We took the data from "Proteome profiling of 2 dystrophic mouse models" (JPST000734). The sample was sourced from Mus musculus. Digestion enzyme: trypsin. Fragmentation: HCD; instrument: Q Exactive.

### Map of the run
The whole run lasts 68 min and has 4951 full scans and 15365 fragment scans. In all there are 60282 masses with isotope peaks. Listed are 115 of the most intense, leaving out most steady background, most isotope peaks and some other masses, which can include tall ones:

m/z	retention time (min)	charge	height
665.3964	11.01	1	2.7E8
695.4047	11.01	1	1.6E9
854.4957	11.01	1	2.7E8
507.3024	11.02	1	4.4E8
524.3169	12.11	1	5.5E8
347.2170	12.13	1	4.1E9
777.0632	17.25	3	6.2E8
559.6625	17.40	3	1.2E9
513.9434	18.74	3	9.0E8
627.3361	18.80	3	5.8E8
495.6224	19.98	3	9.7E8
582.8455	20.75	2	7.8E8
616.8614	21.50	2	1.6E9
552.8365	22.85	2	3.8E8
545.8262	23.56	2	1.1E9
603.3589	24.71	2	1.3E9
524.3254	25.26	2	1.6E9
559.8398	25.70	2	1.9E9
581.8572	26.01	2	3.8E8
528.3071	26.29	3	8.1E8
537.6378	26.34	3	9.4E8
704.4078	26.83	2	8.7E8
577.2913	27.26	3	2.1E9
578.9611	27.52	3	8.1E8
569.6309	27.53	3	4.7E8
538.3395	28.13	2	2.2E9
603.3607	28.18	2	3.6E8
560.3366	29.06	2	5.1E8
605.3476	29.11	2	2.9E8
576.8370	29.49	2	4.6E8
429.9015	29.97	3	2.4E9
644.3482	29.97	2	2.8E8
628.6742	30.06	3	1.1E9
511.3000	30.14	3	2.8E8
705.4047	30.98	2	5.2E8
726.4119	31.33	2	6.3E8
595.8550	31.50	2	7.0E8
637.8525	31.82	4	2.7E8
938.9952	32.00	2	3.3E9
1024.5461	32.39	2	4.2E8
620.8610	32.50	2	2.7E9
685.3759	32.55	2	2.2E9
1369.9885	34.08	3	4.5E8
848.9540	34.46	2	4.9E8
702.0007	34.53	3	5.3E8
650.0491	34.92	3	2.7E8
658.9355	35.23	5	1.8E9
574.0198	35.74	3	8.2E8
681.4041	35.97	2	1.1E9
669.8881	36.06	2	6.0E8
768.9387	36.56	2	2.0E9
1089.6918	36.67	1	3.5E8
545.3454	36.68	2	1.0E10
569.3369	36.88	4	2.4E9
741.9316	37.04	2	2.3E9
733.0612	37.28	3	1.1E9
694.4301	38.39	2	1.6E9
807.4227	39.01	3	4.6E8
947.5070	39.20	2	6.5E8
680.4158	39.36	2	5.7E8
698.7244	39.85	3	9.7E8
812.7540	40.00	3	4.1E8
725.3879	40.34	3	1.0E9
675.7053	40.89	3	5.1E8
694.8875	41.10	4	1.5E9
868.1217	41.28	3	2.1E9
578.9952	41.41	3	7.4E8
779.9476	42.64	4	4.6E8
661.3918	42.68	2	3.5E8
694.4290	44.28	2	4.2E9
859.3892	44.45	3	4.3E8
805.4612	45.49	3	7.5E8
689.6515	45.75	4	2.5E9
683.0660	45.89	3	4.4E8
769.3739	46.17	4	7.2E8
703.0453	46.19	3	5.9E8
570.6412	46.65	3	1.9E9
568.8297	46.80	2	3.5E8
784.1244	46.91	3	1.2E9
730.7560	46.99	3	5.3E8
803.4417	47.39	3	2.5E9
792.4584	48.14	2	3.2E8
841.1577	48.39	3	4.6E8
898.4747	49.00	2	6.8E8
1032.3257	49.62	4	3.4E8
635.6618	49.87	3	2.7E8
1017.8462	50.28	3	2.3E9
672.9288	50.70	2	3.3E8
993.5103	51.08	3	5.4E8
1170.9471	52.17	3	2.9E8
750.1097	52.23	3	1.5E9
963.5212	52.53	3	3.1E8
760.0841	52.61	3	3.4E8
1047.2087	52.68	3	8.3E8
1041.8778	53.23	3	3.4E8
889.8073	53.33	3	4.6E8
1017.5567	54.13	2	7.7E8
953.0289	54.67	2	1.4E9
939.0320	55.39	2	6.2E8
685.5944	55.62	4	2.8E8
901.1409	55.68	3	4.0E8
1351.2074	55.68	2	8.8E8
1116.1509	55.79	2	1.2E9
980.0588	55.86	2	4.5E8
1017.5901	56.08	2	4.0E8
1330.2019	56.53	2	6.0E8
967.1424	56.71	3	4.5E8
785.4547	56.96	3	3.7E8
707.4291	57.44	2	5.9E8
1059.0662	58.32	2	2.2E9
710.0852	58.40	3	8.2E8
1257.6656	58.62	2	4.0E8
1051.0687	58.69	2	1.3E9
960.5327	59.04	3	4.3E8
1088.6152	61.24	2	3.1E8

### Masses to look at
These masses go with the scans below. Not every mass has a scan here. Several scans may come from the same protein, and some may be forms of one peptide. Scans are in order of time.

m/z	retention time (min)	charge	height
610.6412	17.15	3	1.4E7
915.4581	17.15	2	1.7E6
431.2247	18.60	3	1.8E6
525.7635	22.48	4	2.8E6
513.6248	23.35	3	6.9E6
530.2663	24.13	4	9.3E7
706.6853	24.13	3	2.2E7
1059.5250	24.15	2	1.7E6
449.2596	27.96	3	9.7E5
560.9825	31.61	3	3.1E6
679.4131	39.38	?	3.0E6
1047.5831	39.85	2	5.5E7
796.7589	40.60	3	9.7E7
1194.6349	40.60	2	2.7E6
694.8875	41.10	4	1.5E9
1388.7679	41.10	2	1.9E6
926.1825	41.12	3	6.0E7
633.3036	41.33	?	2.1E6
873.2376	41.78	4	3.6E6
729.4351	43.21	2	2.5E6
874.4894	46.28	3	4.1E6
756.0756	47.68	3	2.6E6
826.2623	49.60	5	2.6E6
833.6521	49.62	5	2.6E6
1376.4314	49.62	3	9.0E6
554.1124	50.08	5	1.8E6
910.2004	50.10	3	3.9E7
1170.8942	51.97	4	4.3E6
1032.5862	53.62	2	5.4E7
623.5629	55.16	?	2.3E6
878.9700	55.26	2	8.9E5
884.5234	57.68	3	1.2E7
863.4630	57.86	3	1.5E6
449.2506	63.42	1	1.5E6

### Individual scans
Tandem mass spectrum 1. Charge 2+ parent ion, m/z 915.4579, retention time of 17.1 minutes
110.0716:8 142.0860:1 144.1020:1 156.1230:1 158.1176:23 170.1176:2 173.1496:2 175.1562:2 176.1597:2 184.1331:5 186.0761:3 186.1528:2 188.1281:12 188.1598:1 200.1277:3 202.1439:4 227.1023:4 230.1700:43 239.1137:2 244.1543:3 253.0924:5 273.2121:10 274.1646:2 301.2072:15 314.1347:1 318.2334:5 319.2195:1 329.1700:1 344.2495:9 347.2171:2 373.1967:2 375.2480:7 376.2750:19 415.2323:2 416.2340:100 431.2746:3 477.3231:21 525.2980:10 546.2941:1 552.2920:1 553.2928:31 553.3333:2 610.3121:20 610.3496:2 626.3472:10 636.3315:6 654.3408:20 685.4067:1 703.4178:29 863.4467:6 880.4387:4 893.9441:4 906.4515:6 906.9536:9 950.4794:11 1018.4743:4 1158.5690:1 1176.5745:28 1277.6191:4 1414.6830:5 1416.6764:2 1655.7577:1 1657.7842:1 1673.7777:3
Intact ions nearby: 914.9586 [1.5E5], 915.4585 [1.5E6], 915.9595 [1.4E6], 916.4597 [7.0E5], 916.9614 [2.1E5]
Matched peaks:
- 416.2340: b2+
- 230.1700: whole tag
- 553.2928: b3+
- 703.4178: y4+
- 1176.5745: y8+
- 477.3231: y2+
- 654.3408: b4+
- 376.2750: y1+
- 301.2072: b1+
- 950.4794: y6+
- 525.2980: a3+
- 626.3472: a4+
- 273.2121: a1+
- 906.9536: prec-NH3++
- 110.0716: immonium H
- 863.4467: y5+
- 906.4515: prec-H2O++
- 636.3315: b4-H2O+
- 1414.6830: y10+
- 253.0924: internal-N[+0.9840]H
- 1277.6191: y9+
- 880.4387: b6+
- 227.1023: internal-PE
- 239.1137: internal-HT
- 1158.5690: y8-H2O+
- 685.4067: y4-H2O+
- 314.1347: internal-PES
Putative peptide: [+229.1629]-AN[+0.9840]HTPESC[+57.0215]PETK[+229.1629]
Chance of being right: 0.99
Runners-up: none

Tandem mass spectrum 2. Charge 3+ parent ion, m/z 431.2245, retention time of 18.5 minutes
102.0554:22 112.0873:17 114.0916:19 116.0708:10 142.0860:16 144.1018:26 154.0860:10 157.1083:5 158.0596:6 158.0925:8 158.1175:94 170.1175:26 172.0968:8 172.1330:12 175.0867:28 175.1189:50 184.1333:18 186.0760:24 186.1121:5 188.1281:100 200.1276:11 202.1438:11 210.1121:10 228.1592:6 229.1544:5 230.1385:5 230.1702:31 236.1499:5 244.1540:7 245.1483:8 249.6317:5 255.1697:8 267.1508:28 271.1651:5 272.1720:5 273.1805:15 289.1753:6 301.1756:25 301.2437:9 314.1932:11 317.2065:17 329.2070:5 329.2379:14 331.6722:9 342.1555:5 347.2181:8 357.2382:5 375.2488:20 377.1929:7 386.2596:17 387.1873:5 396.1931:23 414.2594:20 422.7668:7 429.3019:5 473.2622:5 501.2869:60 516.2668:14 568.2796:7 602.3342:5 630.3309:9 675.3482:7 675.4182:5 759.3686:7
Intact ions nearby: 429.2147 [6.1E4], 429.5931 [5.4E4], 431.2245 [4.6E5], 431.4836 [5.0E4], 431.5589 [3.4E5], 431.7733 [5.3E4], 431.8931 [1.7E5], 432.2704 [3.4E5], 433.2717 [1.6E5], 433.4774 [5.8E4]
Matched peaks:
- 501.2869: b3+
- 175.1189: y1+
- 230.1702: whole tag
- 267.1508: y3++
- 396.1931: y5++
- 102.0554: immonium E
- 112.0873: immonium R-NH3
- 386.2596: b2+
- 329.2379: b1+
- 516.2668: y3-NH3+
- 314.1932: y2-NH3+
- 331.6722: y4++
- 630.3309: b4+
- 301.2437: a1+
- 158.0925: y1-NH3+
- 759.3686: b5+
- 157.1083: y1-H2O+
- 387.1873: y5-H2O++
- 602.3342: a4+
Putative peptide: [+229.1629]-VGDEEW[+15.9949]RR
Chance of being right: 0.75
Runners-up: something else (prob. 0.25)

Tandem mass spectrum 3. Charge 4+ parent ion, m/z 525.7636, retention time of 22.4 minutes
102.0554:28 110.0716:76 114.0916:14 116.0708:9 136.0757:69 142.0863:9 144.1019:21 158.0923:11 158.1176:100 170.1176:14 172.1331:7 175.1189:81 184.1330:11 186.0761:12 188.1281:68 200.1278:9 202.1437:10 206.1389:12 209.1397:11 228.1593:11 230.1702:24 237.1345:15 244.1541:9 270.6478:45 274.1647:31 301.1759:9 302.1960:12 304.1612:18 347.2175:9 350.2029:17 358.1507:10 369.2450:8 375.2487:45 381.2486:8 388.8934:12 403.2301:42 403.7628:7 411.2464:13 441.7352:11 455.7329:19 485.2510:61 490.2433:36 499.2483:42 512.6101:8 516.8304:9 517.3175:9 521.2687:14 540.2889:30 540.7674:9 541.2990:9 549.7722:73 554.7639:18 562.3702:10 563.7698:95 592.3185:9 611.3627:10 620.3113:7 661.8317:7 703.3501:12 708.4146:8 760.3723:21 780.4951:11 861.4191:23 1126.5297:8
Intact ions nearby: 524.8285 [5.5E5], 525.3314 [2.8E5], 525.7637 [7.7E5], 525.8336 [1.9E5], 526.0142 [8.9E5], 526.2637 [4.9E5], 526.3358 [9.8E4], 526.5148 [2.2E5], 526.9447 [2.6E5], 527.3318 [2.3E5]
Matched peaks:
- 563.7698: b9++
- 175.1189: y1+
- 110.0716: immonium H
- 136.0757: immonium Y
- 270.6478: y4++
- 403.2301: y3+
- 499.2483: b8++
- 490.2433: b8-H2O++
- 540.2889: y4+
- 102.0554: immonium E
- 230.1702: whole tag
- 861.4191: y7+
- 760.3723: y6+
- 455.7329: b7++
- 304.1612: y2+
- 554.7639: b9-H2O++
- 350.2029: b4++
- 237.1345: internal-HV
- 703.3501: y5+
- 158.0923: y1-NH3+
- 209.1397: internal-HV-CO
- 358.1507: internal-GYH
- 1126.5297: b9+
- 661.8317: b11-H2O++
- 620.3113: b10++
Putative peptide: [+229.1629]-RPTDD[-18.0106]GGSEITGYHVER
Chance of being right: 0.75
Runners-up: [+229.1629]-RPTD[-18.0106]DGGSEITGYHVER (prob. 0.05); something else (prob. 0.20)

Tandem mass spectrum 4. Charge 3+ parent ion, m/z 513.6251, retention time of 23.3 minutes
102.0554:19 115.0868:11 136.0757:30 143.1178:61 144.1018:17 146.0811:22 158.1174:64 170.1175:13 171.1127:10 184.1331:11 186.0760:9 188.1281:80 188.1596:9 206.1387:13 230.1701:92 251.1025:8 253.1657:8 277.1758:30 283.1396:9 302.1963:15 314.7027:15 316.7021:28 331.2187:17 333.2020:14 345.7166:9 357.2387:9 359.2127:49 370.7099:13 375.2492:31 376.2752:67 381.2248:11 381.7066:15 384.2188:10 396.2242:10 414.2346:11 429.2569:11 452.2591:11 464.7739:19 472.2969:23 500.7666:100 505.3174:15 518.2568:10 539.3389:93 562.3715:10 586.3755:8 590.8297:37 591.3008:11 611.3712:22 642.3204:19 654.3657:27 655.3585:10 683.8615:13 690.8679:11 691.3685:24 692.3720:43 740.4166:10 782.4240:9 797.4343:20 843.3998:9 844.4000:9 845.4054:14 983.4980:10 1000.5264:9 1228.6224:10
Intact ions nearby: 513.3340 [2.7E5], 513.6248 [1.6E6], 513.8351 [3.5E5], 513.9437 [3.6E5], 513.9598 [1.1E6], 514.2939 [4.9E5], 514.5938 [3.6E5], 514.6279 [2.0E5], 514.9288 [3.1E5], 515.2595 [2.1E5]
Matched peaks:
- 500.7666: b7++
- 539.3389: y2+
- 230.1701: whole tag
- 376.2752: y1+
- 359.2127: b1+
- 590.8297: y8++
- 136.0757: immonium Y
- 654.3657: y3+
- 472.2969: b2+
- 611.3712: b3-NH3+
- 797.4343: b5-NH3+
- 102.0554: immonium E
- 331.2187: a1+
- 314.7027: b3++
- 370.7099: b4-NH3++
- 983.4980: b7-NH3+
- 740.4166: b4-NH3+
- 1000.5264: b7+
- 782.4240: y5+
Putative peptide: [+229.1629]-EIREGADYK[+229.1629]
Chance of being right: 0.99
Runners-up: none

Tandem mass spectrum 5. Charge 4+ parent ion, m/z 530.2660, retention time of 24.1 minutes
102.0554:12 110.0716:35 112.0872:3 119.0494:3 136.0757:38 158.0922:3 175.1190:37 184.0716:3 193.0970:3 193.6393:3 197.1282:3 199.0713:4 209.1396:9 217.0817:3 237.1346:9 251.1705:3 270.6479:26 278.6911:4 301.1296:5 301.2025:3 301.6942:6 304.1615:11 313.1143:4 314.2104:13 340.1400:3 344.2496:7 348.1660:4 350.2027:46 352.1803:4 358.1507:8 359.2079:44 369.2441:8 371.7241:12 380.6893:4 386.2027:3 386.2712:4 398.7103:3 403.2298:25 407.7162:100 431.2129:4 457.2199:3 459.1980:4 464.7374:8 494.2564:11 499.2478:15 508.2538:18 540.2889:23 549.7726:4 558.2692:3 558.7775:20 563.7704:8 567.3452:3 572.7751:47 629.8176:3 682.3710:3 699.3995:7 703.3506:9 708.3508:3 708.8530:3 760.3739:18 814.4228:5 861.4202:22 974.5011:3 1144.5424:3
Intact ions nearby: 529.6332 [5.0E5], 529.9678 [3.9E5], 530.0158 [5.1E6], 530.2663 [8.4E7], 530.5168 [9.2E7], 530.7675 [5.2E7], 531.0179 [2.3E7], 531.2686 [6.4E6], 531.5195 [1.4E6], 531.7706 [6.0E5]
Matched peaks:
- 407.7162: b5++
- 572.7751: b9++
- 350.2027: b4++
- 136.0757: immonium Y
- 175.1190: y1+
- 110.0716: immonium H
- 270.6479: y4++
- 403.2298: y3+
- 540.2889: y4+
- 861.4202: y7+
- 760.3739: y6+
- 508.2538: b8++
- 499.2478: b8-H2O++
- 102.0554: immonium E
- 304.1615: y2+
- 209.1396: internal-HV-CO
- 703.3506: y5+
- 237.1346: internal-HV
- 563.7704: b9-H2O++
- 464.7374: b7++
- 358.1507: internal-GYH
- 699.3995: b4+
- 301.1296: internal-YH
- 814.4228: b5+
- 199.0713: internal-TD-H2O
- 386.2712: b1+
- 459.1980: internal-TGYH
- 431.2129: y7++
- 380.6893: y6++
- 352.1803: y5++
- 398.7103: b5-H2O++
- 457.2199: internal-GYHV
- 193.6393: b1++
- 567.3452: b3-NH3+
- 158.0922: y1-NH3+
- 682.3710: b4-NH3+
- 1144.5424: b9+
- 708.8530: b12++ iso1
- 708.3508: b12++
- 112.0872: immonium R-NH3
- 974.5011: y8+
- 217.0817: internal-TD
- 386.2027: y3-NH3+
Putative peptide: [+229.1629]-RPTDDGGSEITGYHVER
Chance of being right: 0.99
Runners-up: none

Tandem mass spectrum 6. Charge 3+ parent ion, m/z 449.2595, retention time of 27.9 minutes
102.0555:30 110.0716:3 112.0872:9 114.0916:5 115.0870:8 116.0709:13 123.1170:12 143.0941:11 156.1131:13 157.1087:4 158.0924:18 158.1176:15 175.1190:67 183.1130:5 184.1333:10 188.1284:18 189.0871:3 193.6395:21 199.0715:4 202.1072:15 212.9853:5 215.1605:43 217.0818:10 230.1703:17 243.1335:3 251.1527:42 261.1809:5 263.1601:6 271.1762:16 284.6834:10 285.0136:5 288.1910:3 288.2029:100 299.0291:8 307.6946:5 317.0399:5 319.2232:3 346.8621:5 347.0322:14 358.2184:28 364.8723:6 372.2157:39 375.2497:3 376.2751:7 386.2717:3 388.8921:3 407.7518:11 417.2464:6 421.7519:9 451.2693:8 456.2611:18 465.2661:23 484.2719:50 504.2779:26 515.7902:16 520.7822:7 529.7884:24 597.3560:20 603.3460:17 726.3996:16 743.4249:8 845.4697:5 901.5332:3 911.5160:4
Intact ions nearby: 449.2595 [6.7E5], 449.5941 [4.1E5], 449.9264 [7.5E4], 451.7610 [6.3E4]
Matched peaks:
- 288.2029: y2+
- 175.1190: y1+
- 484.2719: b2-NH3+
- 251.1527: b2++
- 372.2157: b4++
- 102.0555: immonium E
- 504.2779: y4+
- 529.7884: b7++
- 465.2661: b6++
- 193.6395: b1++
- 597.3560: b3-NH3+
- 158.0924: y1-NH3+
- 456.2611: b6-H2O++
- 230.1703: whole tag
- 603.3460: y5+
- 726.3996: b4-NH3+
- 271.1762: y2-NH3+
- 217.0818: internal-SE
- 112.0872: immonium R-NH3
- 421.7519: b5++
- 743.4249: b4+
- 520.7822: b7-H2O++
- 417.2464: y3+
- 845.4697: y7+
- 307.6946: b3++
- 199.0715: internal-SE-H2O
- 911.5160: b6-H2O+
- 157.1087: y1-H2O+
- 189.0871: internal-SE-CO
- 243.1335: internal-LE
- 386.2717: b1+
Putative peptide: [+229.1629]-RDLEVSEIR
Chance of being right: 0.99
Runners-up: none

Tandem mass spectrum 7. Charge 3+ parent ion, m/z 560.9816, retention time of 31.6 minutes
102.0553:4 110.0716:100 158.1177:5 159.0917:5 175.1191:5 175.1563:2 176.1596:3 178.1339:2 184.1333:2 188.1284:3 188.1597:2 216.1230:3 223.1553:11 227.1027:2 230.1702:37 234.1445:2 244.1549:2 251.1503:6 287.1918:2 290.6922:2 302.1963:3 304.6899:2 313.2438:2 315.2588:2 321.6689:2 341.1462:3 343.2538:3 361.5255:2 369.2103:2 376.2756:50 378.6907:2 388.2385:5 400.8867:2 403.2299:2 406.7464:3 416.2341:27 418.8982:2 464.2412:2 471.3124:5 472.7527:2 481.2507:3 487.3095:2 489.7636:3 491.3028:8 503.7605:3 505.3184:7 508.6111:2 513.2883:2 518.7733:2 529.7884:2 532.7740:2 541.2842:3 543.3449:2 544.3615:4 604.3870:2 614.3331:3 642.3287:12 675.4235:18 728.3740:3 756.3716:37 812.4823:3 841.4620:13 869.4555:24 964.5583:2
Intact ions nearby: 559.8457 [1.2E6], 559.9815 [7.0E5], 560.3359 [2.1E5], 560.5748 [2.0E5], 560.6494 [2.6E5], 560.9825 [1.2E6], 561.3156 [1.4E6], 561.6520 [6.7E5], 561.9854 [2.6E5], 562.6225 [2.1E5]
Matched peaks:
- 110.0716: immonium H
- 376.2756: y1+
- 230.1702: whole tag
- 756.3716: b5+
- 416.2341: b2+
- 869.4555: b6+
- 675.4235: y4+
- 841.4620: a6+
- 642.3287: b4+
- 223.1553: internal-LH-CO
- 491.3028: y2+
- 251.1503: internal-LH
- 388.2385: a2+
- 102.0553: immonium E
- 614.3331: a4+
- 728.3740: a5+
- 503.7605: b7++
- 341.1462: internal-PEN
- 812.4823: y5+
- 406.7464: y5++
- 227.1027: internal-EP
- 287.1918: b1+
- 513.2883: b3+
Putative peptide: [+229.1629]-GEPENLHIADK[+229.1629]
Chance of being right: 0.98
Runners-up: none

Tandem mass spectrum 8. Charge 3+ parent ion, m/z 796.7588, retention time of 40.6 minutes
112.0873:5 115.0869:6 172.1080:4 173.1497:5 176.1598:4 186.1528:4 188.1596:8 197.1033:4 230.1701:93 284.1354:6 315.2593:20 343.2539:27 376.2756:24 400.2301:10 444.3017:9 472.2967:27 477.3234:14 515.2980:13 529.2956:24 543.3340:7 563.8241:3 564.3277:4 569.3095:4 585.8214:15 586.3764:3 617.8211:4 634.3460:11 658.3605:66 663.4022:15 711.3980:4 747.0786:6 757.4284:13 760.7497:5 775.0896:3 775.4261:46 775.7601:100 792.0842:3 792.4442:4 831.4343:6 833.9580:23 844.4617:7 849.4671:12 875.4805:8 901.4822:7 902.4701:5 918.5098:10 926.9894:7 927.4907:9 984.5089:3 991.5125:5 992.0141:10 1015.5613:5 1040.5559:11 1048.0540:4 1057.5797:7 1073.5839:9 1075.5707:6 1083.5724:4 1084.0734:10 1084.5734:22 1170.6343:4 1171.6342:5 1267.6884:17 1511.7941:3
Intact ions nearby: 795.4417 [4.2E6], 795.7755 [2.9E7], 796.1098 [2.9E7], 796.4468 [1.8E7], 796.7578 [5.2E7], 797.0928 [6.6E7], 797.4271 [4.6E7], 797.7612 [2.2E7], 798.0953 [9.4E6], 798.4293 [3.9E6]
Matched peaks:
- 775.7601: prec-CH4SO+++ iso1
- 230.1701: whole tag
- 658.3605: b4+
- 775.4261: prec-CH4SO+++
- 472.2967: b2+
- 343.2539: b1+
- 529.2956: b8++
- 376.2756: y1+
- 315.2593: a1+
- 1267.6884: y9-CH4SO+
- 663.4022: y3+
- 585.8214: y8-CH4SO++
- 477.3234: y2+
- 757.4284: b5+
- 1040.5559: b8-NH3+
- 400.2301: internal-VSGR
- 1073.5839: y7-CH4SO+
- 444.3017: a2+
- 875.4805: y5-CH4SO+
- 1057.5797: b8+
- 901.4822: b7+
- 543.3340: b3+
- 844.4617: b6+
- 1171.6342: y8-CH4SO+ iso1
- 112.0873: immonium R-NH3
- 1170.6343: y8-CH4SO+
- 792.4442: y4+
- 617.8211: y8++
- 569.3095: b9-NH3++
Putative peptide: [+229.1629]-LEADVSGRPPPTM[+15.9949]EWTK[+229.1629]
Chance of being right: 0.90
Runners-up: [+229.1629]-LEADVSGRP[+15.9949]PPTMEWTK[+229.1629] (prob. 0.05)

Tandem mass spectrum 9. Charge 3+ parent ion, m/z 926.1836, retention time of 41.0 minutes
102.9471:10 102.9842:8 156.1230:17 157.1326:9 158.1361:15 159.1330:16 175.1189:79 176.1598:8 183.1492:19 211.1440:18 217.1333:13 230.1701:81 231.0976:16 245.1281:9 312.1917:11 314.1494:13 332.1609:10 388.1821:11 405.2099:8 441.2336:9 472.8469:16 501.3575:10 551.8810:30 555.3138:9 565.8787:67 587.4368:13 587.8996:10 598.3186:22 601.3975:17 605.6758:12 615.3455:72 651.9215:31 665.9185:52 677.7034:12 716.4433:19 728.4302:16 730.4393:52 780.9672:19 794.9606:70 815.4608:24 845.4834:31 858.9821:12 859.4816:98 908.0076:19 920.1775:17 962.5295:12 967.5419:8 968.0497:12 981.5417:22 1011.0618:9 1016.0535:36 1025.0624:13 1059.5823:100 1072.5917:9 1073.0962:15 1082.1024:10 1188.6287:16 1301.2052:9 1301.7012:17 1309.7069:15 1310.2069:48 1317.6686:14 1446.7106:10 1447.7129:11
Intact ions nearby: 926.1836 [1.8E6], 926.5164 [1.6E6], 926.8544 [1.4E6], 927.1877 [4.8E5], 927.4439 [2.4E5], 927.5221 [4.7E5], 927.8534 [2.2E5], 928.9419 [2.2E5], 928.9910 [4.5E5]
Matched peaks:
- 1059.5823: y9+
- 859.4816: b9++
- 230.1701: whole tag
- 175.1189: y1+
- 615.3455: y5+
- 794.9606: b8++
- 565.8787: b4++
- 665.9185: b6++
- 730.4393: b7++
- 1016.0535: b12-H2O++
- 815.4608: y7+
- 598.3186: y5-NH3+
- 981.5417: b11++
- 908.0076: b10++
- 183.1492: internal-LP-CO
- 211.1440: internal-LP
- 920.1775: prec-H2O+++
- 601.3975: b5++
- 728.4302: y6+
- 472.8469: b2++
- 231.0976: internal-TE
- 1188.6287: y10+
- 1073.0962: b13-NH3++
- 1317.6686: y11+
- 217.1333: internal-PF-CO
- 1025.0624: b12++
- 314.1494: internal-PFS-H2O
- 962.5295: y8+
- 312.1917: internal-PLT
- 388.1821: y3-NH3+
- 1447.7129: y12+ iso1
- 332.1609: internal-PFS
- 501.3575: b3++
- 1446.7106: y12+
- 245.1281: internal-PF
- 441.2336: internal-PLTE
- 1072.5917: b13-H2O++
- 405.2099: y3+
Putative peptide: [+229.1629]-K[+229.1629]K[+229.1629]GEAEEEEPFSLPLTER
Chance of being right: 0.99
Runners-up: none

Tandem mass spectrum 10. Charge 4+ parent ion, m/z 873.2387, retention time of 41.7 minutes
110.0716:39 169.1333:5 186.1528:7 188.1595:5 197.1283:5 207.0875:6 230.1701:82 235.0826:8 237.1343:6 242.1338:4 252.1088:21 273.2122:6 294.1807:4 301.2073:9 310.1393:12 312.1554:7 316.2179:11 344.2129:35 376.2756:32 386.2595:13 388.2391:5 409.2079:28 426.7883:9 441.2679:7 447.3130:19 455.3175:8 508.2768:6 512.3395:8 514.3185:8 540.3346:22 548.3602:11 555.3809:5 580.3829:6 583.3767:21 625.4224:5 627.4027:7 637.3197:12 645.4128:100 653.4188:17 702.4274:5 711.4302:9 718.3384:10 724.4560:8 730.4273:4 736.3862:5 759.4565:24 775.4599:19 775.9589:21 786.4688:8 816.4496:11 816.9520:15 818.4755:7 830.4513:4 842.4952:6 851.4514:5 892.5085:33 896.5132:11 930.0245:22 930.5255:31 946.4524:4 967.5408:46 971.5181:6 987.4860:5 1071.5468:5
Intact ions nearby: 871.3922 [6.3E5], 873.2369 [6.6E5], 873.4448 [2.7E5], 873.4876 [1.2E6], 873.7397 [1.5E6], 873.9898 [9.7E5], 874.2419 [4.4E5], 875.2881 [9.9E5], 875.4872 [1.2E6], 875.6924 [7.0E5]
Matched peaks:
- 645.4128: y4+
- 230.1701: whole tag
- 967.5408: b7+
- 110.0716: immonium H
- 344.2129: b1+
- 892.5085: internal-PK[+229.1629]QPPD
- 376.2756: y1+
- 930.5255: b13++ iso1
- 409.2079: internal-DPPV
- 759.4565: y5+
- 930.0245: b13++
- 540.3346: b3+
- 775.9589: b10++ iso1
- 252.1088: internal-HN
- 583.3767: internal-PK[+229.1629]Q
- 775.4599: b10++
- 447.3130: y2+
- 653.4188: b4+
- 816.9520: y13++ iso1
- 310.1393: internal-PPD
- 637.3197: internal-PPVDVE
- 316.2179: a1+
- 548.3602: y3+
- 896.5132: y6+
- 816.4496: y13++
- 711.4302: b9++
- 512.3395: a3+
- 724.4560: b5+
- 455.3175: internal-PK[+229.1629]
- 627.4027: y4-H2O+
- 312.1554: internal-PVD
- 441.2679: b2+
- 508.2768: internal-PPVDV
- 237.1343: internal-VH
- 197.1283: internal-PV
- 702.4274: b9-H2O++
- 625.4224: a4+
- 169.1333: internal-PV-CO
- 294.1807: internal-PPV
Putative peptide: [+229.1629]-NPVIAQDPK[+229.1629]QPPDPPVDVEVHNPTAK[+229.1629]
Chance of being right: 0.99
Runners-up: none

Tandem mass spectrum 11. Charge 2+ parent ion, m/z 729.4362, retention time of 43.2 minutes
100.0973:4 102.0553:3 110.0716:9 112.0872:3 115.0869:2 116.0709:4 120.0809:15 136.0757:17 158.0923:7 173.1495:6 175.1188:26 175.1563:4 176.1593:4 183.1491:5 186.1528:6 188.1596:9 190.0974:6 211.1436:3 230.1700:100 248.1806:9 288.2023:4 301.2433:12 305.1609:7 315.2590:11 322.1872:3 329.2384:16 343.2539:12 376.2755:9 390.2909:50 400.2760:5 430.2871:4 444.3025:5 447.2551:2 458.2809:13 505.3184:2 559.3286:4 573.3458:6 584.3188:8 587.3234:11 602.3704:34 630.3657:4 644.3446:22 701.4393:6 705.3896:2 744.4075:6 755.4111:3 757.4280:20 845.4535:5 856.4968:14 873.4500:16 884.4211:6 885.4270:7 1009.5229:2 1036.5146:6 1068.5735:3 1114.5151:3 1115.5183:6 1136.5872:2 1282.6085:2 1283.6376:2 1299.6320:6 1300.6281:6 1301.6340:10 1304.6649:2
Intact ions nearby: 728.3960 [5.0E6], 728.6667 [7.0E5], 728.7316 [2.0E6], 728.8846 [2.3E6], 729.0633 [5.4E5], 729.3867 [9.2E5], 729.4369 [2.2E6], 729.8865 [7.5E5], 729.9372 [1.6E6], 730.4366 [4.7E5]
Matched peaks: none
Putative peptide: no confident match

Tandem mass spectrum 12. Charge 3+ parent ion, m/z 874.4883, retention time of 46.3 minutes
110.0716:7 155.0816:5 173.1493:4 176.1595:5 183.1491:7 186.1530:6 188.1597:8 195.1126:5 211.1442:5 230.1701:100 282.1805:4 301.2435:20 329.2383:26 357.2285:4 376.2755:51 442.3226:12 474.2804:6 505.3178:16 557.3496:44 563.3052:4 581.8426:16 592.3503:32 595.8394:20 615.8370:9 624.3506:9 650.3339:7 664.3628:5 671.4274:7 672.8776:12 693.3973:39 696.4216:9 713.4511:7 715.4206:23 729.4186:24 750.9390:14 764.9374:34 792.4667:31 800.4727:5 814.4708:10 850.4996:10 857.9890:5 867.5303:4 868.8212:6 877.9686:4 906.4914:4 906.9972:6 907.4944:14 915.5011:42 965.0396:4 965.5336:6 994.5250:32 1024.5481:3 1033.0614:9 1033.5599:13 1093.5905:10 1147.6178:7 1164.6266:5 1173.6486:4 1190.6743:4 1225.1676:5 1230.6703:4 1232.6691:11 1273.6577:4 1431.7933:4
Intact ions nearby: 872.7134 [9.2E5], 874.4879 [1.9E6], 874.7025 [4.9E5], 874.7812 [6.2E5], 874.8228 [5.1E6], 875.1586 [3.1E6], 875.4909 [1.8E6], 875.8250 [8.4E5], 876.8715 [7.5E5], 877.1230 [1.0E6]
Matched peaks:
- 230.1701: whole tag
- 376.2755: y1+
- 557.3496: b3+
- 915.5011: b16++
- 693.3973: y4+
- 764.9374: b13++
- 592.3503: y3+
- 994.5250: y7+
- 792.4667: y5+
- 329.2383: b1+
- 729.4186: b12++
- 595.8394: b9++
- 301.2435: a1+
- 505.3178: y2+
- 907.4944: y6+
- 1033.5599: y18++ iso1
- 442.3226: b2+
- 672.8776: b11++
- 850.4996: b6-NH3+
- 1093.5905: y8+
- 814.4708: b14++
- 1033.0614: y18++
- 696.4216: b4-NH3+
- 615.8370: b10-NH3++
- 624.3506: b10++
- 713.4511: b4+
- 183.1491: internal-PL-CO
- 474.2804: b7-NH3++
- 868.8212: prec-NH3+++
- 965.5336: b17++ iso1
- 906.9972: y16++ iso1
- 1164.6266: y9+
- 857.9890: b15++
- 195.1126: internal-PP
- 664.3628: b11-NH3++
- 155.0816: internal-PG
- 211.1442: internal-PL
- 1431.7933: y12+
- 877.9686: y15++
- 1230.6703: b10-NH3+
- 965.0396: b17++
- 1190.6743: b9+
- 906.4914: y16++
- 282.1805: internal-PLA
- 357.2285: b4++
- 867.5303: b6+
- 1173.6486: b9-NH3+
- 1024.5481: y18-NH3++
Putative peptide: [+229.1629]-VLDRPGPPEGPLAVSDVTSEK[+229.1629]
Chance of being right: 0.99
Runners-up: none

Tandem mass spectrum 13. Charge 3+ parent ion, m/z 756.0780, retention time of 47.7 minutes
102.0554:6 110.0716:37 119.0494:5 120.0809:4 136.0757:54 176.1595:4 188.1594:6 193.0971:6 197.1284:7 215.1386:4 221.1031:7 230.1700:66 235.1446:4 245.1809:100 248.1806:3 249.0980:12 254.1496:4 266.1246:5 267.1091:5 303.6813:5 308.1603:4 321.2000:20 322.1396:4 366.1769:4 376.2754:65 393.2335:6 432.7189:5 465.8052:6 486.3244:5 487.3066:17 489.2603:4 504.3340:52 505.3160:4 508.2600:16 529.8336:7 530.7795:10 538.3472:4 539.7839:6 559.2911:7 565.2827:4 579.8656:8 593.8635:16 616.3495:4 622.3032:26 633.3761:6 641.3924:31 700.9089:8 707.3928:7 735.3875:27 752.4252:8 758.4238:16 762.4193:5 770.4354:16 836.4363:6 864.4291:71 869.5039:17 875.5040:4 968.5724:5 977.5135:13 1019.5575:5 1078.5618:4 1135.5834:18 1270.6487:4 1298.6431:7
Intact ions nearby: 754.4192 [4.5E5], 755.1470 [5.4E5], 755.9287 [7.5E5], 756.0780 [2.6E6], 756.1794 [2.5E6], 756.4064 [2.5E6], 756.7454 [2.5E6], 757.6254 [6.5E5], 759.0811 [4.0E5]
Matched peaks:
- 864.4291: b6+
- 230.1700: whole tag
- 376.2754: y1+
- 136.0757: immonium Y
- 504.3340: y2+
- 110.0716: immonium H
- 641.3924: y3+
- 735.3875: b5+
- 622.3032: b4+
- 321.2000: y3++
- 1135.5834: b9+
- 487.3066: y2-NH3+
- 869.5039: y5+
- 770.4354: y4+
- 508.2600: b2+
- 977.5135: b7+
- 249.0980: internal-EH-H2O
- 752.4252: y4-H2O+
- 707.3928: a5+
- 1298.6431: b10+
- 197.1284: internal-IT-H2O
- 102.0554: immonium E
- 836.4363: a6+
- 393.2335: b1+
- 486.3244: y2-H2O+
- 267.1091: internal-EH
- 968.5724: y6+
- 266.1246: internal-HQ
- 1270.6487: a10+
- 215.1386: internal-IT
- 322.1396: internal-TGY
- 1078.5618: b8+
- 565.2827: b3+
- 366.1769: internal-VEH
Putative peptide: [+229.1629]-YDGGLEITGYVVEHQK[+229.1629]
Chance of being right: 0.99
Runners-up: none

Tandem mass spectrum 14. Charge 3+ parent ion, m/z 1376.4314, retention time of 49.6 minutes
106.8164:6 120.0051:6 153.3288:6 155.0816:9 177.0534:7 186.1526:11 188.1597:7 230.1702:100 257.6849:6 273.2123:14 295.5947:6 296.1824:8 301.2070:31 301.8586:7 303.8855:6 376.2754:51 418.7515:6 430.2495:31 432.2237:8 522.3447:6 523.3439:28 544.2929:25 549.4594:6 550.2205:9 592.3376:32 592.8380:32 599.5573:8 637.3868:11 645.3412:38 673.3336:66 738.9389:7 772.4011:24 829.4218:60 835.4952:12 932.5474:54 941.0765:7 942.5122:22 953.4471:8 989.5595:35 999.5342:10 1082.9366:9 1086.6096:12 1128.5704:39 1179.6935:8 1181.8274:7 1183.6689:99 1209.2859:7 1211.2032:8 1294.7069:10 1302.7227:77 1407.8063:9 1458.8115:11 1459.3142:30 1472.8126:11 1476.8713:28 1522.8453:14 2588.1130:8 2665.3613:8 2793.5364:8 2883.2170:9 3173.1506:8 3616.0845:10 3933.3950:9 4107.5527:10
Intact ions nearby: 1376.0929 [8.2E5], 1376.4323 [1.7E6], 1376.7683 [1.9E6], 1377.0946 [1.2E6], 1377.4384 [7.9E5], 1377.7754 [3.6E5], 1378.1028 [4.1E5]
Matched peaks:
- 230.1702: whole tag
- 1183.6689: y9+
- 1302.7227: b21++
- 673.3336: b4+
- 829.4218: b6+
- 932.5474: y6+
- 376.2754: y1+
- 1128.5704: b9+
- 645.3412: a4+
- 989.5595: y7+
- 592.8380: y9++ iso1
- 592.3376: y9++
- 301.2070: b1+
- 430.2495: b2+
- 523.3439: y2+
- 544.2929: b3+
- 772.4011: b5+
- 942.5122: b7+
- 273.2123: a1+
- 1522.8453: y12+
- 835.4952: y5+
- 1086.6096: y8+
- 637.3868: y3+
- 999.5342: b8+
- 1294.7069: y10-H2O+
- 155.0816: internal-PG
- 1407.8063: b23++
Putative peptide: [+229.1629]-AENEVGIGEPSLPSRPVVAK[+229.1629]DPIEPPGPPTNFK[+229.1629] as its M+1 isotope
Chance of being right: 0.99
Runners-up: none

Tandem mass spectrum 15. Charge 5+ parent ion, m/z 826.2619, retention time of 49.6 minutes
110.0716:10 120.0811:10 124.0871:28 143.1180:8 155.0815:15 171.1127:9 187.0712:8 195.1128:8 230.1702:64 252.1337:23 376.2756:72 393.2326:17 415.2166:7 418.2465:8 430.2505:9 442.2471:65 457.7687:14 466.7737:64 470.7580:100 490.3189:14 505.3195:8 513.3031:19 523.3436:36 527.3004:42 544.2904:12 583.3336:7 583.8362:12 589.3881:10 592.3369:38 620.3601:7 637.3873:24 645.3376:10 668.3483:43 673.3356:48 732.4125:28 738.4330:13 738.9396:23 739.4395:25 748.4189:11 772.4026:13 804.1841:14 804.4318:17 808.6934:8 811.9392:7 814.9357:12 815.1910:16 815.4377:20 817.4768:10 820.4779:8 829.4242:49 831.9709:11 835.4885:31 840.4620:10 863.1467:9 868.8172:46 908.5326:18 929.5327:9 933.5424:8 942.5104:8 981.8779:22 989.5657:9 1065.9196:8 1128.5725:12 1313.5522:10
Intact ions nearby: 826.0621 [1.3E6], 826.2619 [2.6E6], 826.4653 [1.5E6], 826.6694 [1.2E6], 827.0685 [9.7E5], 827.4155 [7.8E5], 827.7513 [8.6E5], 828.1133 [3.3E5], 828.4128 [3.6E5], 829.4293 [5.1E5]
Matched peaks:
- 376.2756: y1+
- 230.1702: whole tag
- 466.7737: y6++
- 829.4242: b6+
- 673.3356: b4+
- 868.8172: b21+++
- 592.3369: y9++
- 523.3436: y2+
- 835.4885: y5+
- 739.4395: y4+ iso1
- 637.3873: y3+
- 252.1337: internal-PPG
- 981.8779: b24+++
- 155.0815: internal-PG
- 457.7687: y6-H2O++
- 772.4026: b5+
- 738.4330: y4+
- 583.8362: y9-H2O++ iso1
- 544.2904: b3+
- 1128.5725: b9+
- 120.0811: immonium F
- 817.4768: y5-H2O+
- 645.3376: a4+
- 989.5657: y7+
- 171.1127: internal-GI
- 430.2505: b2+
- 187.0712: internal-GE
- 942.5104: b7+
- 418.2465: y5++
- 143.1180: internal-GI-CO
- 195.1128: internal-PP
- 583.3336: y9-H2O++
- 620.3601: y3-NH3+
Putative peptide: [+229.1629]-AENEVGIGEPSLPSRPVVAK[+229.1629]DPIEPPGPPTNFK[+229.1629] as its M+1 isotope
Chance of being right: 0.99
Runners-up: none

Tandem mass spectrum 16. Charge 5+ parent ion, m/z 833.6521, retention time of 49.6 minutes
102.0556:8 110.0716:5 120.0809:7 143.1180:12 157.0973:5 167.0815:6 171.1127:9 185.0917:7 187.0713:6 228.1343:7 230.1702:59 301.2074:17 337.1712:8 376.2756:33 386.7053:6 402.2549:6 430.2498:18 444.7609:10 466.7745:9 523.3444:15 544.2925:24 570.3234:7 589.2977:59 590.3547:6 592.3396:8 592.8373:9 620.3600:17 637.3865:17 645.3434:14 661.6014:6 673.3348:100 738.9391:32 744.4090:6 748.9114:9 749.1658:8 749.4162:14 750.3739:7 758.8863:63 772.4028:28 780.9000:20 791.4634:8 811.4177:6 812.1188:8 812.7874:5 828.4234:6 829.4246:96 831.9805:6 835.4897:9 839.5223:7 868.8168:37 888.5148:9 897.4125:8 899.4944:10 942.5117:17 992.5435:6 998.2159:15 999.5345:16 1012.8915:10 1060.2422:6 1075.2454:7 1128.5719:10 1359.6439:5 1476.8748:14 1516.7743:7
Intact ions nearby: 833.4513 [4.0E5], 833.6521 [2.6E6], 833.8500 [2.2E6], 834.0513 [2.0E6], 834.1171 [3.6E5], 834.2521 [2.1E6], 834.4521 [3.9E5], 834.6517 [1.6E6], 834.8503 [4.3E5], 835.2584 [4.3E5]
Matched peaks:
- 673.3348: b4+
- 829.4246: b6+
- 230.1702: whole tag
- 868.8168: b21+++
- 376.2756: y1+
- 772.4028: b5+
- 544.2925: b3+
- 780.9000: y12++
- 430.2498: b2+
- 301.2074: b1+
- 942.5117: b7+
- 637.3865: y3+
- 620.3600: y3-NH3+
- 999.5345: b8+
- 523.3444: y2+
- 645.3434: a4+
- 143.1180: internal-GI-CO
- 1128.5719: b9+
- 1012.8915: y24+++
- 835.4897: y5+
- 466.7745: y6++
- 171.1127: internal-GI
- 592.8373: y9++ iso1
- 102.0556: immonium E
- 592.3396: y9++
- 185.0917: internal-PS
- 120.0809: immonium F
- 839.5223: internal-PVVAK[+229.1629]D
- 228.1343: internal-GIG
- 187.0713: internal-GE
- 744.4090: a5+
- 402.2549: a2+
- 811.4177: b6-H2O+
- 167.0815: internal-PS-H2O
- 157.0973: internal-VG
Putative peptide: [+229.1629]-AENEVGIGEPSLPSRPVVAK[+229.1629]DPIEPPGPPTNFK[+229.1629], carrying a calcium ion in place of two protons (+37.947 Da) at an undetermined site
Chance of being right: 0.90
Runners-up: none

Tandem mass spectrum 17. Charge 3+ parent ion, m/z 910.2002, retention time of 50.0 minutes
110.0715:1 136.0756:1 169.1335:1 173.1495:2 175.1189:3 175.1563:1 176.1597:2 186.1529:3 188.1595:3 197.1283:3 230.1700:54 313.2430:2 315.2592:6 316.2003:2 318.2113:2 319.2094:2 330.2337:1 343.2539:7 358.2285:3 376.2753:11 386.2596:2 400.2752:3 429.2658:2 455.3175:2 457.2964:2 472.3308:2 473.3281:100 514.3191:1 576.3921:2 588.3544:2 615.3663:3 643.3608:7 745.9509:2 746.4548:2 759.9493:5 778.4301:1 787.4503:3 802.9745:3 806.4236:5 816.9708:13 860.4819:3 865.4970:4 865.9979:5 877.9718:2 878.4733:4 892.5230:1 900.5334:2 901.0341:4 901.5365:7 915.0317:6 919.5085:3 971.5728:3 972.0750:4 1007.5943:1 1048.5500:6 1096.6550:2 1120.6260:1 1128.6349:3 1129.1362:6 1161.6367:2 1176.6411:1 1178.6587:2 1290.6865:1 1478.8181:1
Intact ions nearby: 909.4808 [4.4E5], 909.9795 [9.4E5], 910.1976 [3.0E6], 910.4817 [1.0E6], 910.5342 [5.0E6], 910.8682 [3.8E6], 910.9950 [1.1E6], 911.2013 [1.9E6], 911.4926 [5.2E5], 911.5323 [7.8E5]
Matched peaks:
- 473.3281: y2+
- 230.1700: whole tag
- 816.9708: b11++
- 376.2753: y1+
- 343.2539: b1+
- 643.3608: b5+
- 915.0317: b13++
- 315.2592: a1+
- 1129.1362: b17++ iso1
- 1048.5500: b8+
- 806.4236: b6+
- 759.9493: b10++
- 865.9979: b12++ iso1
- 865.4970: b12++
- 972.0750: b14++ iso1
- 1128.6349: b17++
- 919.5085: b7+
- 615.3663: a5+
- 787.4503: y5+
- 971.5728: b14++
- 197.1283: internal-PV
- 400.2752: b2+
- 1161.6367: b9+
- 1096.6550: y8+
- 588.3544: y3+
- 900.5334: y6+
- 457.2964: b3+
- 455.3175: y2-H2O+
- 514.3191: b4+
- 136.0756: immonium Y
- 778.4301: a6+
- 169.1335: internal-PV-CO
Putative peptide: [+229.1629]-IGGGEYIELK[+229.1629]NPVIAQDPK[+229.1629]
Chance of being right: 0.99
Runners-up: none

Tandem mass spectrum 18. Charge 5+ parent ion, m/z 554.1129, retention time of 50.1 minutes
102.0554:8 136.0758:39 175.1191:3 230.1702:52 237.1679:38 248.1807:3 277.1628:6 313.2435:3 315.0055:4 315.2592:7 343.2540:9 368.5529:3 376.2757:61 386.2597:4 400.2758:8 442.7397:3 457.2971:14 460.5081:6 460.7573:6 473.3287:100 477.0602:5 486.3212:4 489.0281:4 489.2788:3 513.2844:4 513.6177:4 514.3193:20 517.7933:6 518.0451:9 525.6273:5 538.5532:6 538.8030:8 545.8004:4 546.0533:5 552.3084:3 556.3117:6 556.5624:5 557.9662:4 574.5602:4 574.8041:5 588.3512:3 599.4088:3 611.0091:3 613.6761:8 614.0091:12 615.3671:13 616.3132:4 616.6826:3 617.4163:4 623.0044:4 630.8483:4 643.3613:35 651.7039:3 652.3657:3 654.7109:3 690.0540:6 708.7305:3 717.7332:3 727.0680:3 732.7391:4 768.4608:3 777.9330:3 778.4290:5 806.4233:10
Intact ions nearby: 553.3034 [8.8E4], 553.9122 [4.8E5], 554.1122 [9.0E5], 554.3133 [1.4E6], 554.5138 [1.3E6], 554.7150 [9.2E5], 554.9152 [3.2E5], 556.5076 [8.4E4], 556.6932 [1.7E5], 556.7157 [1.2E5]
Relative to scan 17, this peptide measures about 37.95 Da heavier. Recurring here: scan 17's b2+, b3+, b4+, b5+, b6+, y1+, y2+ and y3+.
Matched peaks:
- 473.3287: y2+
- 376.2757: y1+
- 230.1702: whole tag
- 136.0758: immonium Y
- 237.1679: y2++
- 643.3613: b5+
- 514.3193: b4+
- 457.2971: b3+
- 615.3671: a5+
- 806.4233: b6+
- 343.2540: b1+
- 102.0554: immonium E
- 400.2758: b2+
- 315.2592: a1+
- 778.4290: a6+
- 486.3212: a4+
- 588.3512: y3+
- 708.7305: y14+++
- 616.6826: y12+++
Putative peptide: [+229.1629]-IGGGEYIELK[+229.1629]NPVIAQDPK[+229.1629] and a calcium ion in place of two protons (+37.947 Da), position not fixed by the fragments
Chance of being right: 0.90
Runners-up: none

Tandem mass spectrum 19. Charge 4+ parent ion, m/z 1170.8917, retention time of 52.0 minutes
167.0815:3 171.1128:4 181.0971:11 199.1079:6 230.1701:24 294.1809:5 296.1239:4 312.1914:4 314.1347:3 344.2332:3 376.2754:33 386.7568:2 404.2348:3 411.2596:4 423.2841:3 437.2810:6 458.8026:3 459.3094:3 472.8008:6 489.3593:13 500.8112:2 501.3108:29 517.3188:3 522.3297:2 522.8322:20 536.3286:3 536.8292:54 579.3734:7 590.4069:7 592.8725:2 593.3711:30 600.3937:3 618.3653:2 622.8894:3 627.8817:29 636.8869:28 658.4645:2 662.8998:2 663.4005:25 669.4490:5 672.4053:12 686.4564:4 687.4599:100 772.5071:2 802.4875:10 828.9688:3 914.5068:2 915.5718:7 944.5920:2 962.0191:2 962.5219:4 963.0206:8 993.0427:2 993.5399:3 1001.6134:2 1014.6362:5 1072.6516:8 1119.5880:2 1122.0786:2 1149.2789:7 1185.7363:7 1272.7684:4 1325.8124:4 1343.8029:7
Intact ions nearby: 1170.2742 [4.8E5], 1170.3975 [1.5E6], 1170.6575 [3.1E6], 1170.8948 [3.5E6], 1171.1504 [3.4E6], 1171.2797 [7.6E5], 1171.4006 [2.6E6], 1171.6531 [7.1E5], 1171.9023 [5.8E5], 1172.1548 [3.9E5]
Matched peaks:
- 687.4599: y4+
- 536.8292: b7++
- 376.2754: y1+
- 593.3711: b8++
- 627.8817: b9-H2O++
- 501.3108: b6++
- 636.8869: b9++
- 663.4005: b10-H2O++
- 230.1701: whole tag
- 489.3593: y2+
- 672.4053: b10++
- 181.0971: internal-PT-H2O
- 802.4875: y5+
- 1072.6516: b7+
- 590.4069: y3+
- 1343.8029: b10+
- 1185.7363: b8+
- 915.5718: y6+
- 472.8008: b5++
- 437.2810: b4++
- 199.1079: internal-PT
- 669.4490: y4-H2O+
- 1014.6362: y7+
- 294.1809: internal-PTI-H2O
- 296.1239: internal-PSE-H2O
- 171.1128: internal-PT-CO
- 1325.8124: y10+
- 1272.7684: b9+
- 312.1914: internal-PTI
- 411.2596: internal-PTIV
- 314.1347: internal-PSE
- 344.2332: y4++
- 993.5399: b17-H2O++ iso1
- 828.9688: b13++
- 658.4645: b2+
- 1001.6134: b6+
- 772.5071: b3+
- 993.0427: b17-H2O++
- 944.5920: b5+
- 386.7568: b3++
Putative peptide: [+229.1629]-AK[+229.1629]NTAGAISAPSESTGTIIC[+57.0215]K[+229.1629]DEYEAPTIVLDPTIK[+229.1629] as its M+2 isotope
Chance of being right: 0.90
Runners-up: none

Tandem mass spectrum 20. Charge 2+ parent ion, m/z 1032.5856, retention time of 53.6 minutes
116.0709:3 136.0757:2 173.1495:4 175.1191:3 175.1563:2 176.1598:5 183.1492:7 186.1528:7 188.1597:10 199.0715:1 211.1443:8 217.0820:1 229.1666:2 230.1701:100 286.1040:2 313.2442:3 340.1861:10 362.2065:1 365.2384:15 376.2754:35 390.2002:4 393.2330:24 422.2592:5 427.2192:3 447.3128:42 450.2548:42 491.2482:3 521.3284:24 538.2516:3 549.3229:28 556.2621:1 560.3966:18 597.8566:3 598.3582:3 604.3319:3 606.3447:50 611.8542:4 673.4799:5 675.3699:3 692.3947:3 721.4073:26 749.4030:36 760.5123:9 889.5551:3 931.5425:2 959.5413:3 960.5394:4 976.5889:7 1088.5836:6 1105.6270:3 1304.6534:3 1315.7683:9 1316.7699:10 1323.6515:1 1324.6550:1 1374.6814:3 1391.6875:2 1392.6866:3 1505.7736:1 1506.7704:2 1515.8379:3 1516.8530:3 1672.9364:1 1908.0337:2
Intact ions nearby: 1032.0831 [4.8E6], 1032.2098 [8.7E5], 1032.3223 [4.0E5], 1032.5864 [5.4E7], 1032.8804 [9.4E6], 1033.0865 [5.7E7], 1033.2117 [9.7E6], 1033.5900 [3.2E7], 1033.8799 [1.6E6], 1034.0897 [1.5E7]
Matched peaks:
- 230.1701: whole tag
- 606.3447: b4+
- 447.3128: y2+
- 450.2548: b2+
- 749.4030: b5+
- 376.2754: y1+
- 549.3229: b3+
- 721.4073: y11-NH3++
- 393.2330: b1+
- 521.3284: a3+
- 560.3966: y3+
- 365.2384: a1+
- 340.1861: internal-PLE
- 1316.7699: y10+ iso1
- 760.5123: y5+
- 1315.7683: y10+
- 211.1443: internal-PL
- 183.1492: internal-PL-CO
- 976.5889: y7+
- 1088.5836: b8+
- 422.2592: a2+
- 673.4799: y4+
- 1105.6270: y8+
- 1516.8530: y12+ iso1
- 959.5413: b7+
- 1304.6534: b10+
- 889.5551: y6+
- 427.2192: internal-PLES
- 1515.8379: y12+
- 931.5425: a7+
- 136.0757: immonium Y
- 1391.6875: b11+
- 199.0715: internal-ES-H2O
- 217.0820: internal-ES
- 556.2621: internal-PLESE
Putative peptide: [+229.1629]-YGVGE[+14.0157]PLESESLIAK[+229.1629]
Chance of being right: 0.90
Runners-up: none

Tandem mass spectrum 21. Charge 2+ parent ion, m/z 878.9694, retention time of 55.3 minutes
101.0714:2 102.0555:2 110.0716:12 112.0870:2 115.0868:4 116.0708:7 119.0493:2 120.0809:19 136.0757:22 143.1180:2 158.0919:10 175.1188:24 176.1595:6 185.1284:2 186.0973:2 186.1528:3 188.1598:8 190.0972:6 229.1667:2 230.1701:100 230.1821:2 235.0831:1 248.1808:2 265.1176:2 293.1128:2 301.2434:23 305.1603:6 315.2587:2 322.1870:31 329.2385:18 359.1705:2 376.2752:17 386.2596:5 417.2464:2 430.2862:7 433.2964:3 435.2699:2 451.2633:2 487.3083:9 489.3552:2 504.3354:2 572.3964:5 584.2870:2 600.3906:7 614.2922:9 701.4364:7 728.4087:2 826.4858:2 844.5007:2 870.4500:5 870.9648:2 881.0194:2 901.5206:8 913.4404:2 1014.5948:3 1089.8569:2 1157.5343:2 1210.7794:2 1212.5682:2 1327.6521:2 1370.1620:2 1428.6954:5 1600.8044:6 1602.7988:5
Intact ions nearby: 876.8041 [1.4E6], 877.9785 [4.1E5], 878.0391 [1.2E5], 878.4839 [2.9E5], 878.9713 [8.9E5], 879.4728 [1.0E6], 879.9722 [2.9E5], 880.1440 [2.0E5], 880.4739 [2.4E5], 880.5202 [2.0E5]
Matched peaks:
- 230.1701: whole tag
- 322.1870: y2+
- 175.1188: y1+
- 301.2434: a1+
- 136.0757: immonium Y
- 120.0809: immonium F
- 329.2385: b1+
- 158.0919: y1-NH3+
- 614.2922: y4+
- 487.3083: b3+
- 901.5206: b7+
- 600.3906: b4+
- 701.4364: b5+
- 430.2862: b2+
- 305.1603: y2-NH3+
- 1428.6954: y12+
- 572.3964: a4+
- 870.4500: prec-NH3++
- 1014.5948: b8+
- 913.4404: y7+
- 293.1128: internal-EY
- 844.5007: b6+
- 265.1176: internal-EY-CO
- 112.0870: immonium R-NH3
- 1327.6521: y11+
- 826.4858: b6-H2O+
- 102.0555: immonium E
Putative peptide: [+229.1629]-VTGLTE[+14.0157]GLEYEFR
Chance of being right: 0.90
Runners-up: none

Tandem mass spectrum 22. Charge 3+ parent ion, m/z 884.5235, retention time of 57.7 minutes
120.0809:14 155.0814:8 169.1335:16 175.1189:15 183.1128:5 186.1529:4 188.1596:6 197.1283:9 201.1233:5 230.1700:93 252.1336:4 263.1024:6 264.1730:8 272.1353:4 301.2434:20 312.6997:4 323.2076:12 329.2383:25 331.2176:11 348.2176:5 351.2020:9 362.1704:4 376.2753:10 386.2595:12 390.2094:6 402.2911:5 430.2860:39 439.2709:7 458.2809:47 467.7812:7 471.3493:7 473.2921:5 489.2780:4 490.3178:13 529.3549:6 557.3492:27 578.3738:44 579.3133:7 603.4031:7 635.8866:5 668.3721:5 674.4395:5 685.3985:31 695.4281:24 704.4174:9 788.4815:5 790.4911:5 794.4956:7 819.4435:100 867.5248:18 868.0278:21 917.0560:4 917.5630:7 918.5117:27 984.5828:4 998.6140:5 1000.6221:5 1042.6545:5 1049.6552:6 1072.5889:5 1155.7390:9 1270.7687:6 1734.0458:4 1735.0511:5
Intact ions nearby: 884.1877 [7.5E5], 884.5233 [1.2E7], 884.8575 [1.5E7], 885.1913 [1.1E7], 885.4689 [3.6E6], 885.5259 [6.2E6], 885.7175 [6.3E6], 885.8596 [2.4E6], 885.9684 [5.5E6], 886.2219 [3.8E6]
Matched peaks:
- 819.4435: b5+
- 230.1700: whole tag
- 458.2809: b2+
- 578.3738: y8++
- 430.2860: a2+
- 685.3985: y6+
- 918.5117: b6+
- 557.3492: b3+
- 329.2383: b1+
- 868.0278: y14++ iso1
- 301.2434: a1+
- 867.5248: y14++
- 169.1335: internal-VP-CO
- 175.1189: y1+
- 120.0809: immonium F
- 704.4174: b4+
- 351.2020: internal-VPGP
- 1155.7390: y8+
- 197.1283: internal-VP
- 155.0814: internal-PG
- 917.5630: y15++ iso1
- 579.3133: internal-PGPVLD
- 471.3493: internal-LK[+229.1629]
- 529.3549: a3+
- 263.1024: internal-FD
- 1270.7687: y9+
- 390.2094: y3+
- 183.1128: internal-VT-H2O
- 790.4911: y12++
- 668.3721: y6-NH3+
- 1735.0511: y14+ iso1
- 1042.6545: y7+
- 201.1233: internal-VT
- 1072.5889: b8+
- 635.8866: y9++
- 1734.0458: y14+
- 362.1704: internal-VFD
- 917.0560: y15++
- 252.1336: internal-PGP
- 489.2780: y4+
- 272.1353: y2-NH3+
Putative peptide: [+229.1629]-VEVFDVPGPVLDLK[+229.1629]PVVTNR
Chance of being right: 0.99
Runners-up: none

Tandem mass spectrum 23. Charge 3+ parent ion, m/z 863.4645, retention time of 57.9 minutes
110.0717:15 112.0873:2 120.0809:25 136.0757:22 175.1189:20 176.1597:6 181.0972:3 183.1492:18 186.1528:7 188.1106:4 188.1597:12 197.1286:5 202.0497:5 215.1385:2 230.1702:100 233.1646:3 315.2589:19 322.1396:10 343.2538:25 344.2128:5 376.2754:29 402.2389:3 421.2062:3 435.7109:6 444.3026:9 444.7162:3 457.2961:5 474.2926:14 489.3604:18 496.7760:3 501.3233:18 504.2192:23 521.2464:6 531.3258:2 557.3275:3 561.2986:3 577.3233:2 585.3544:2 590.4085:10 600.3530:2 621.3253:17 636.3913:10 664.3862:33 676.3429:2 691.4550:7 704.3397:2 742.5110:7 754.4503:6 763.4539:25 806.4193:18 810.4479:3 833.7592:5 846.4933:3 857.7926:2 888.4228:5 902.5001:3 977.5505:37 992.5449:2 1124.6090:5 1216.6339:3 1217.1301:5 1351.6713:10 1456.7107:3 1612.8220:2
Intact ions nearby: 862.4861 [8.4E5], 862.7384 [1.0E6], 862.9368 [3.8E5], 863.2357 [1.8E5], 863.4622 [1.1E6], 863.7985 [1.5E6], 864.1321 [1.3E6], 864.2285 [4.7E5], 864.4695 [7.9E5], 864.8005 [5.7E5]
Matched peaks:
- 230.1702: whole tag
- 977.5505: b7+
- 664.3862: b4+
- 343.2538: b1+
- 120.0809: immonium F
- 763.4539: b5+
- 504.2192: y3-NH3+
- 136.0757: immonium Y
- 175.1189: y1+
- 315.2589: a1+
- 501.3233: b3+
- 806.4193: y10++
- 322.1396: internal-TGY
- 636.3913: a4+
- 1351.6713: y8+
- 444.3026: b2+
- 521.2464: y3+
- 1124.6090: b8+
- 197.1286: internal-LT-H2O
- 496.7760: y5++
- 561.2986: y6++
- 421.2062: internal-TGYV
- 676.3429: y8++
- 857.7926: prec-NH3+++
- 215.1385: internal-LT
- 112.0873: immonium R-NH3
- 992.5449: y5+
Putative peptide: [+229.1629]-ITGYVVDFLTEENK[+229.1629]W[+31.9898]QR
Chance of being right: 0.90
Runners-up: none

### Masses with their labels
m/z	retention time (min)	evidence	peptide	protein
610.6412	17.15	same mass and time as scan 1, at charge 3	[+229.1629]-AN[+0.9840]HTPESC[+57.0215]PETK[+229.1629]	Ttn
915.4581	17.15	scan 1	[+229.1629]-AN[+0.9840]HTPESC[+57.0215]PETK[+229.1629]	Ttn
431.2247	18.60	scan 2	[+229.1629]-VGDEEW[+15.9949]RR (uncertain)	Ttn, if the peptide is right
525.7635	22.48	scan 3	[+229.1629]-RPTDD[-18.0106]GGSEITGYHVER (site uncertain)	Ttn
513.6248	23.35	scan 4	[+229.1629]-EIREGADYK[+229.1629]	Ttn
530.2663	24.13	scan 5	[+229.1629]-RPTDDGGSEITGYHVER	Ttn
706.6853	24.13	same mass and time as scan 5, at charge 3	[+229.1629]-RPTDDGGSEITGYHVER	Ttn
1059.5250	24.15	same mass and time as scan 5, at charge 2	[+229.1629]-RPTDDGGSEITGYHVER	Ttn
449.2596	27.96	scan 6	[+229.1629]-RDLEVSEIR	Ttn
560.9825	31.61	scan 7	[+229.1629]-GEPENLHIADK[+229.1629]	Ttn
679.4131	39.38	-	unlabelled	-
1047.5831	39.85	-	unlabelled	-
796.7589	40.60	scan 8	[+229.1629]-LEADVSGRPPPTM[+15.9949]EWTK[+229.1629] (site uncertain)	Ttn
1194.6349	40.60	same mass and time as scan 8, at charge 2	[+229.1629]-LEADVSGRPPPTM[+15.9949]EWTK[+229.1629] (site uncertain)	Ttn
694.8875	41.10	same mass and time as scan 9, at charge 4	[+229.1629]-K[+229.1629]K[+229.1629]GEAEEEEPFSLPLTER	Ttn
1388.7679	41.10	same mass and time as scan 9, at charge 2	[+229.1629]-K[+229.1629]K[+229.1629]GEAEEEEPFSLPLTER	Ttn
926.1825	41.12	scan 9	[+229.1629]-K[+229.1629]K[+229.1629]GEAEEEEPFSLPLTER	Ttn
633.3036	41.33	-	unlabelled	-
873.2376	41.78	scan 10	[+229.1629]-NPVIAQDPK[+229.1629]QPPDPPVDVEVHNPTAK[+229.1629]	Ttn
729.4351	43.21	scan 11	unlabelled	-
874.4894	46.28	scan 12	[+229.1629]-VLDRPGPPEGPLAVSDVTSEK[+229.1629]	Ttn
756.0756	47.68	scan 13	[+229.1629]-YDGGLEITGYVVEHQK[+229.1629]	Ttn
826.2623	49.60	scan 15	[+229.1629]-AENEVGIGEPSLPSRPVVAK[+229.1629]DPIEPPGPPTNFK[+229.1629] as its M+1 isotope	Ttn
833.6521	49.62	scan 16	[+229.1629]-AENEVGIGEPSLPSRPVVAK[+229.1629]DPIEPPGPPTNFK[+229.1629] and a calcium ion in place of two protons (+37.947 Da), position not fixed by the fragments	Ttn
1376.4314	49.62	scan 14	[+229.1629]-AENEVGIGEPSLPSRPVVAK[+229.1629]DPIEPPGPPTNFK[+229.1629] as its M+1 isotope	Ttn
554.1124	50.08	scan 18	[+229.1629]-IGGGEYIELK[+229.1629]NPVIAQDPK[+229.1629] plus a calcium ion in place of two protons (+37.947 Da), site not determined	Ttn
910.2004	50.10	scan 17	[+229.1629]-IGGGEYIELK[+229.1629]NPVIAQDPK[+229.1629]	Ttn
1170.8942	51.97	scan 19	[+229.1629]-AK[+229.1629]NTAGAISAPSESTGTIIC[+57.0215]K[+229.1629]DEYEAPTIVLDPTIK[+229.1629] as its M+2 isotope	Ttn
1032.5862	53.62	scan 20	[+229.1629]-YGVGE[+14.0157]PLESESLIAK[+229.1629]	Ttn
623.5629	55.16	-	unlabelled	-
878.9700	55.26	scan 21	[+229.1629]-VTGLTE[+14.0157]GLEYEFR	Ttn
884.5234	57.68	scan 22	[+229.1629]-VEVFDVPGPVLDLK[+229.1629]PVVTNR	Ttn
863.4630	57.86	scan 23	[+229.1629]-ITGYVVDFLTEENK[+229.1629]W[+31.9898]QR	Ttn
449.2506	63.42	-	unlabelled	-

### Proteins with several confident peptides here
- Scans 1, 3, 4, 5, 6, 7, 8, 9, 10, 12, 13, 14, 15, 16, 17, 18, 19, 20, 21, 22 and 23: 17 peptides of Titin (Ttn, A2ASS6). These scans cover residues 16348-16383, 16525-16542, 16854-16862, 16980-16999, 18951-18962, 19103-19111, 19891-19901, 20261-20293, 21704-21720, 22026-22038, 22139-22174, 22383-22399, 22487-22502, 23270-23286, 23340-23360 and 24506-24520 of its 35213 residues. Scan 2 may belong here too.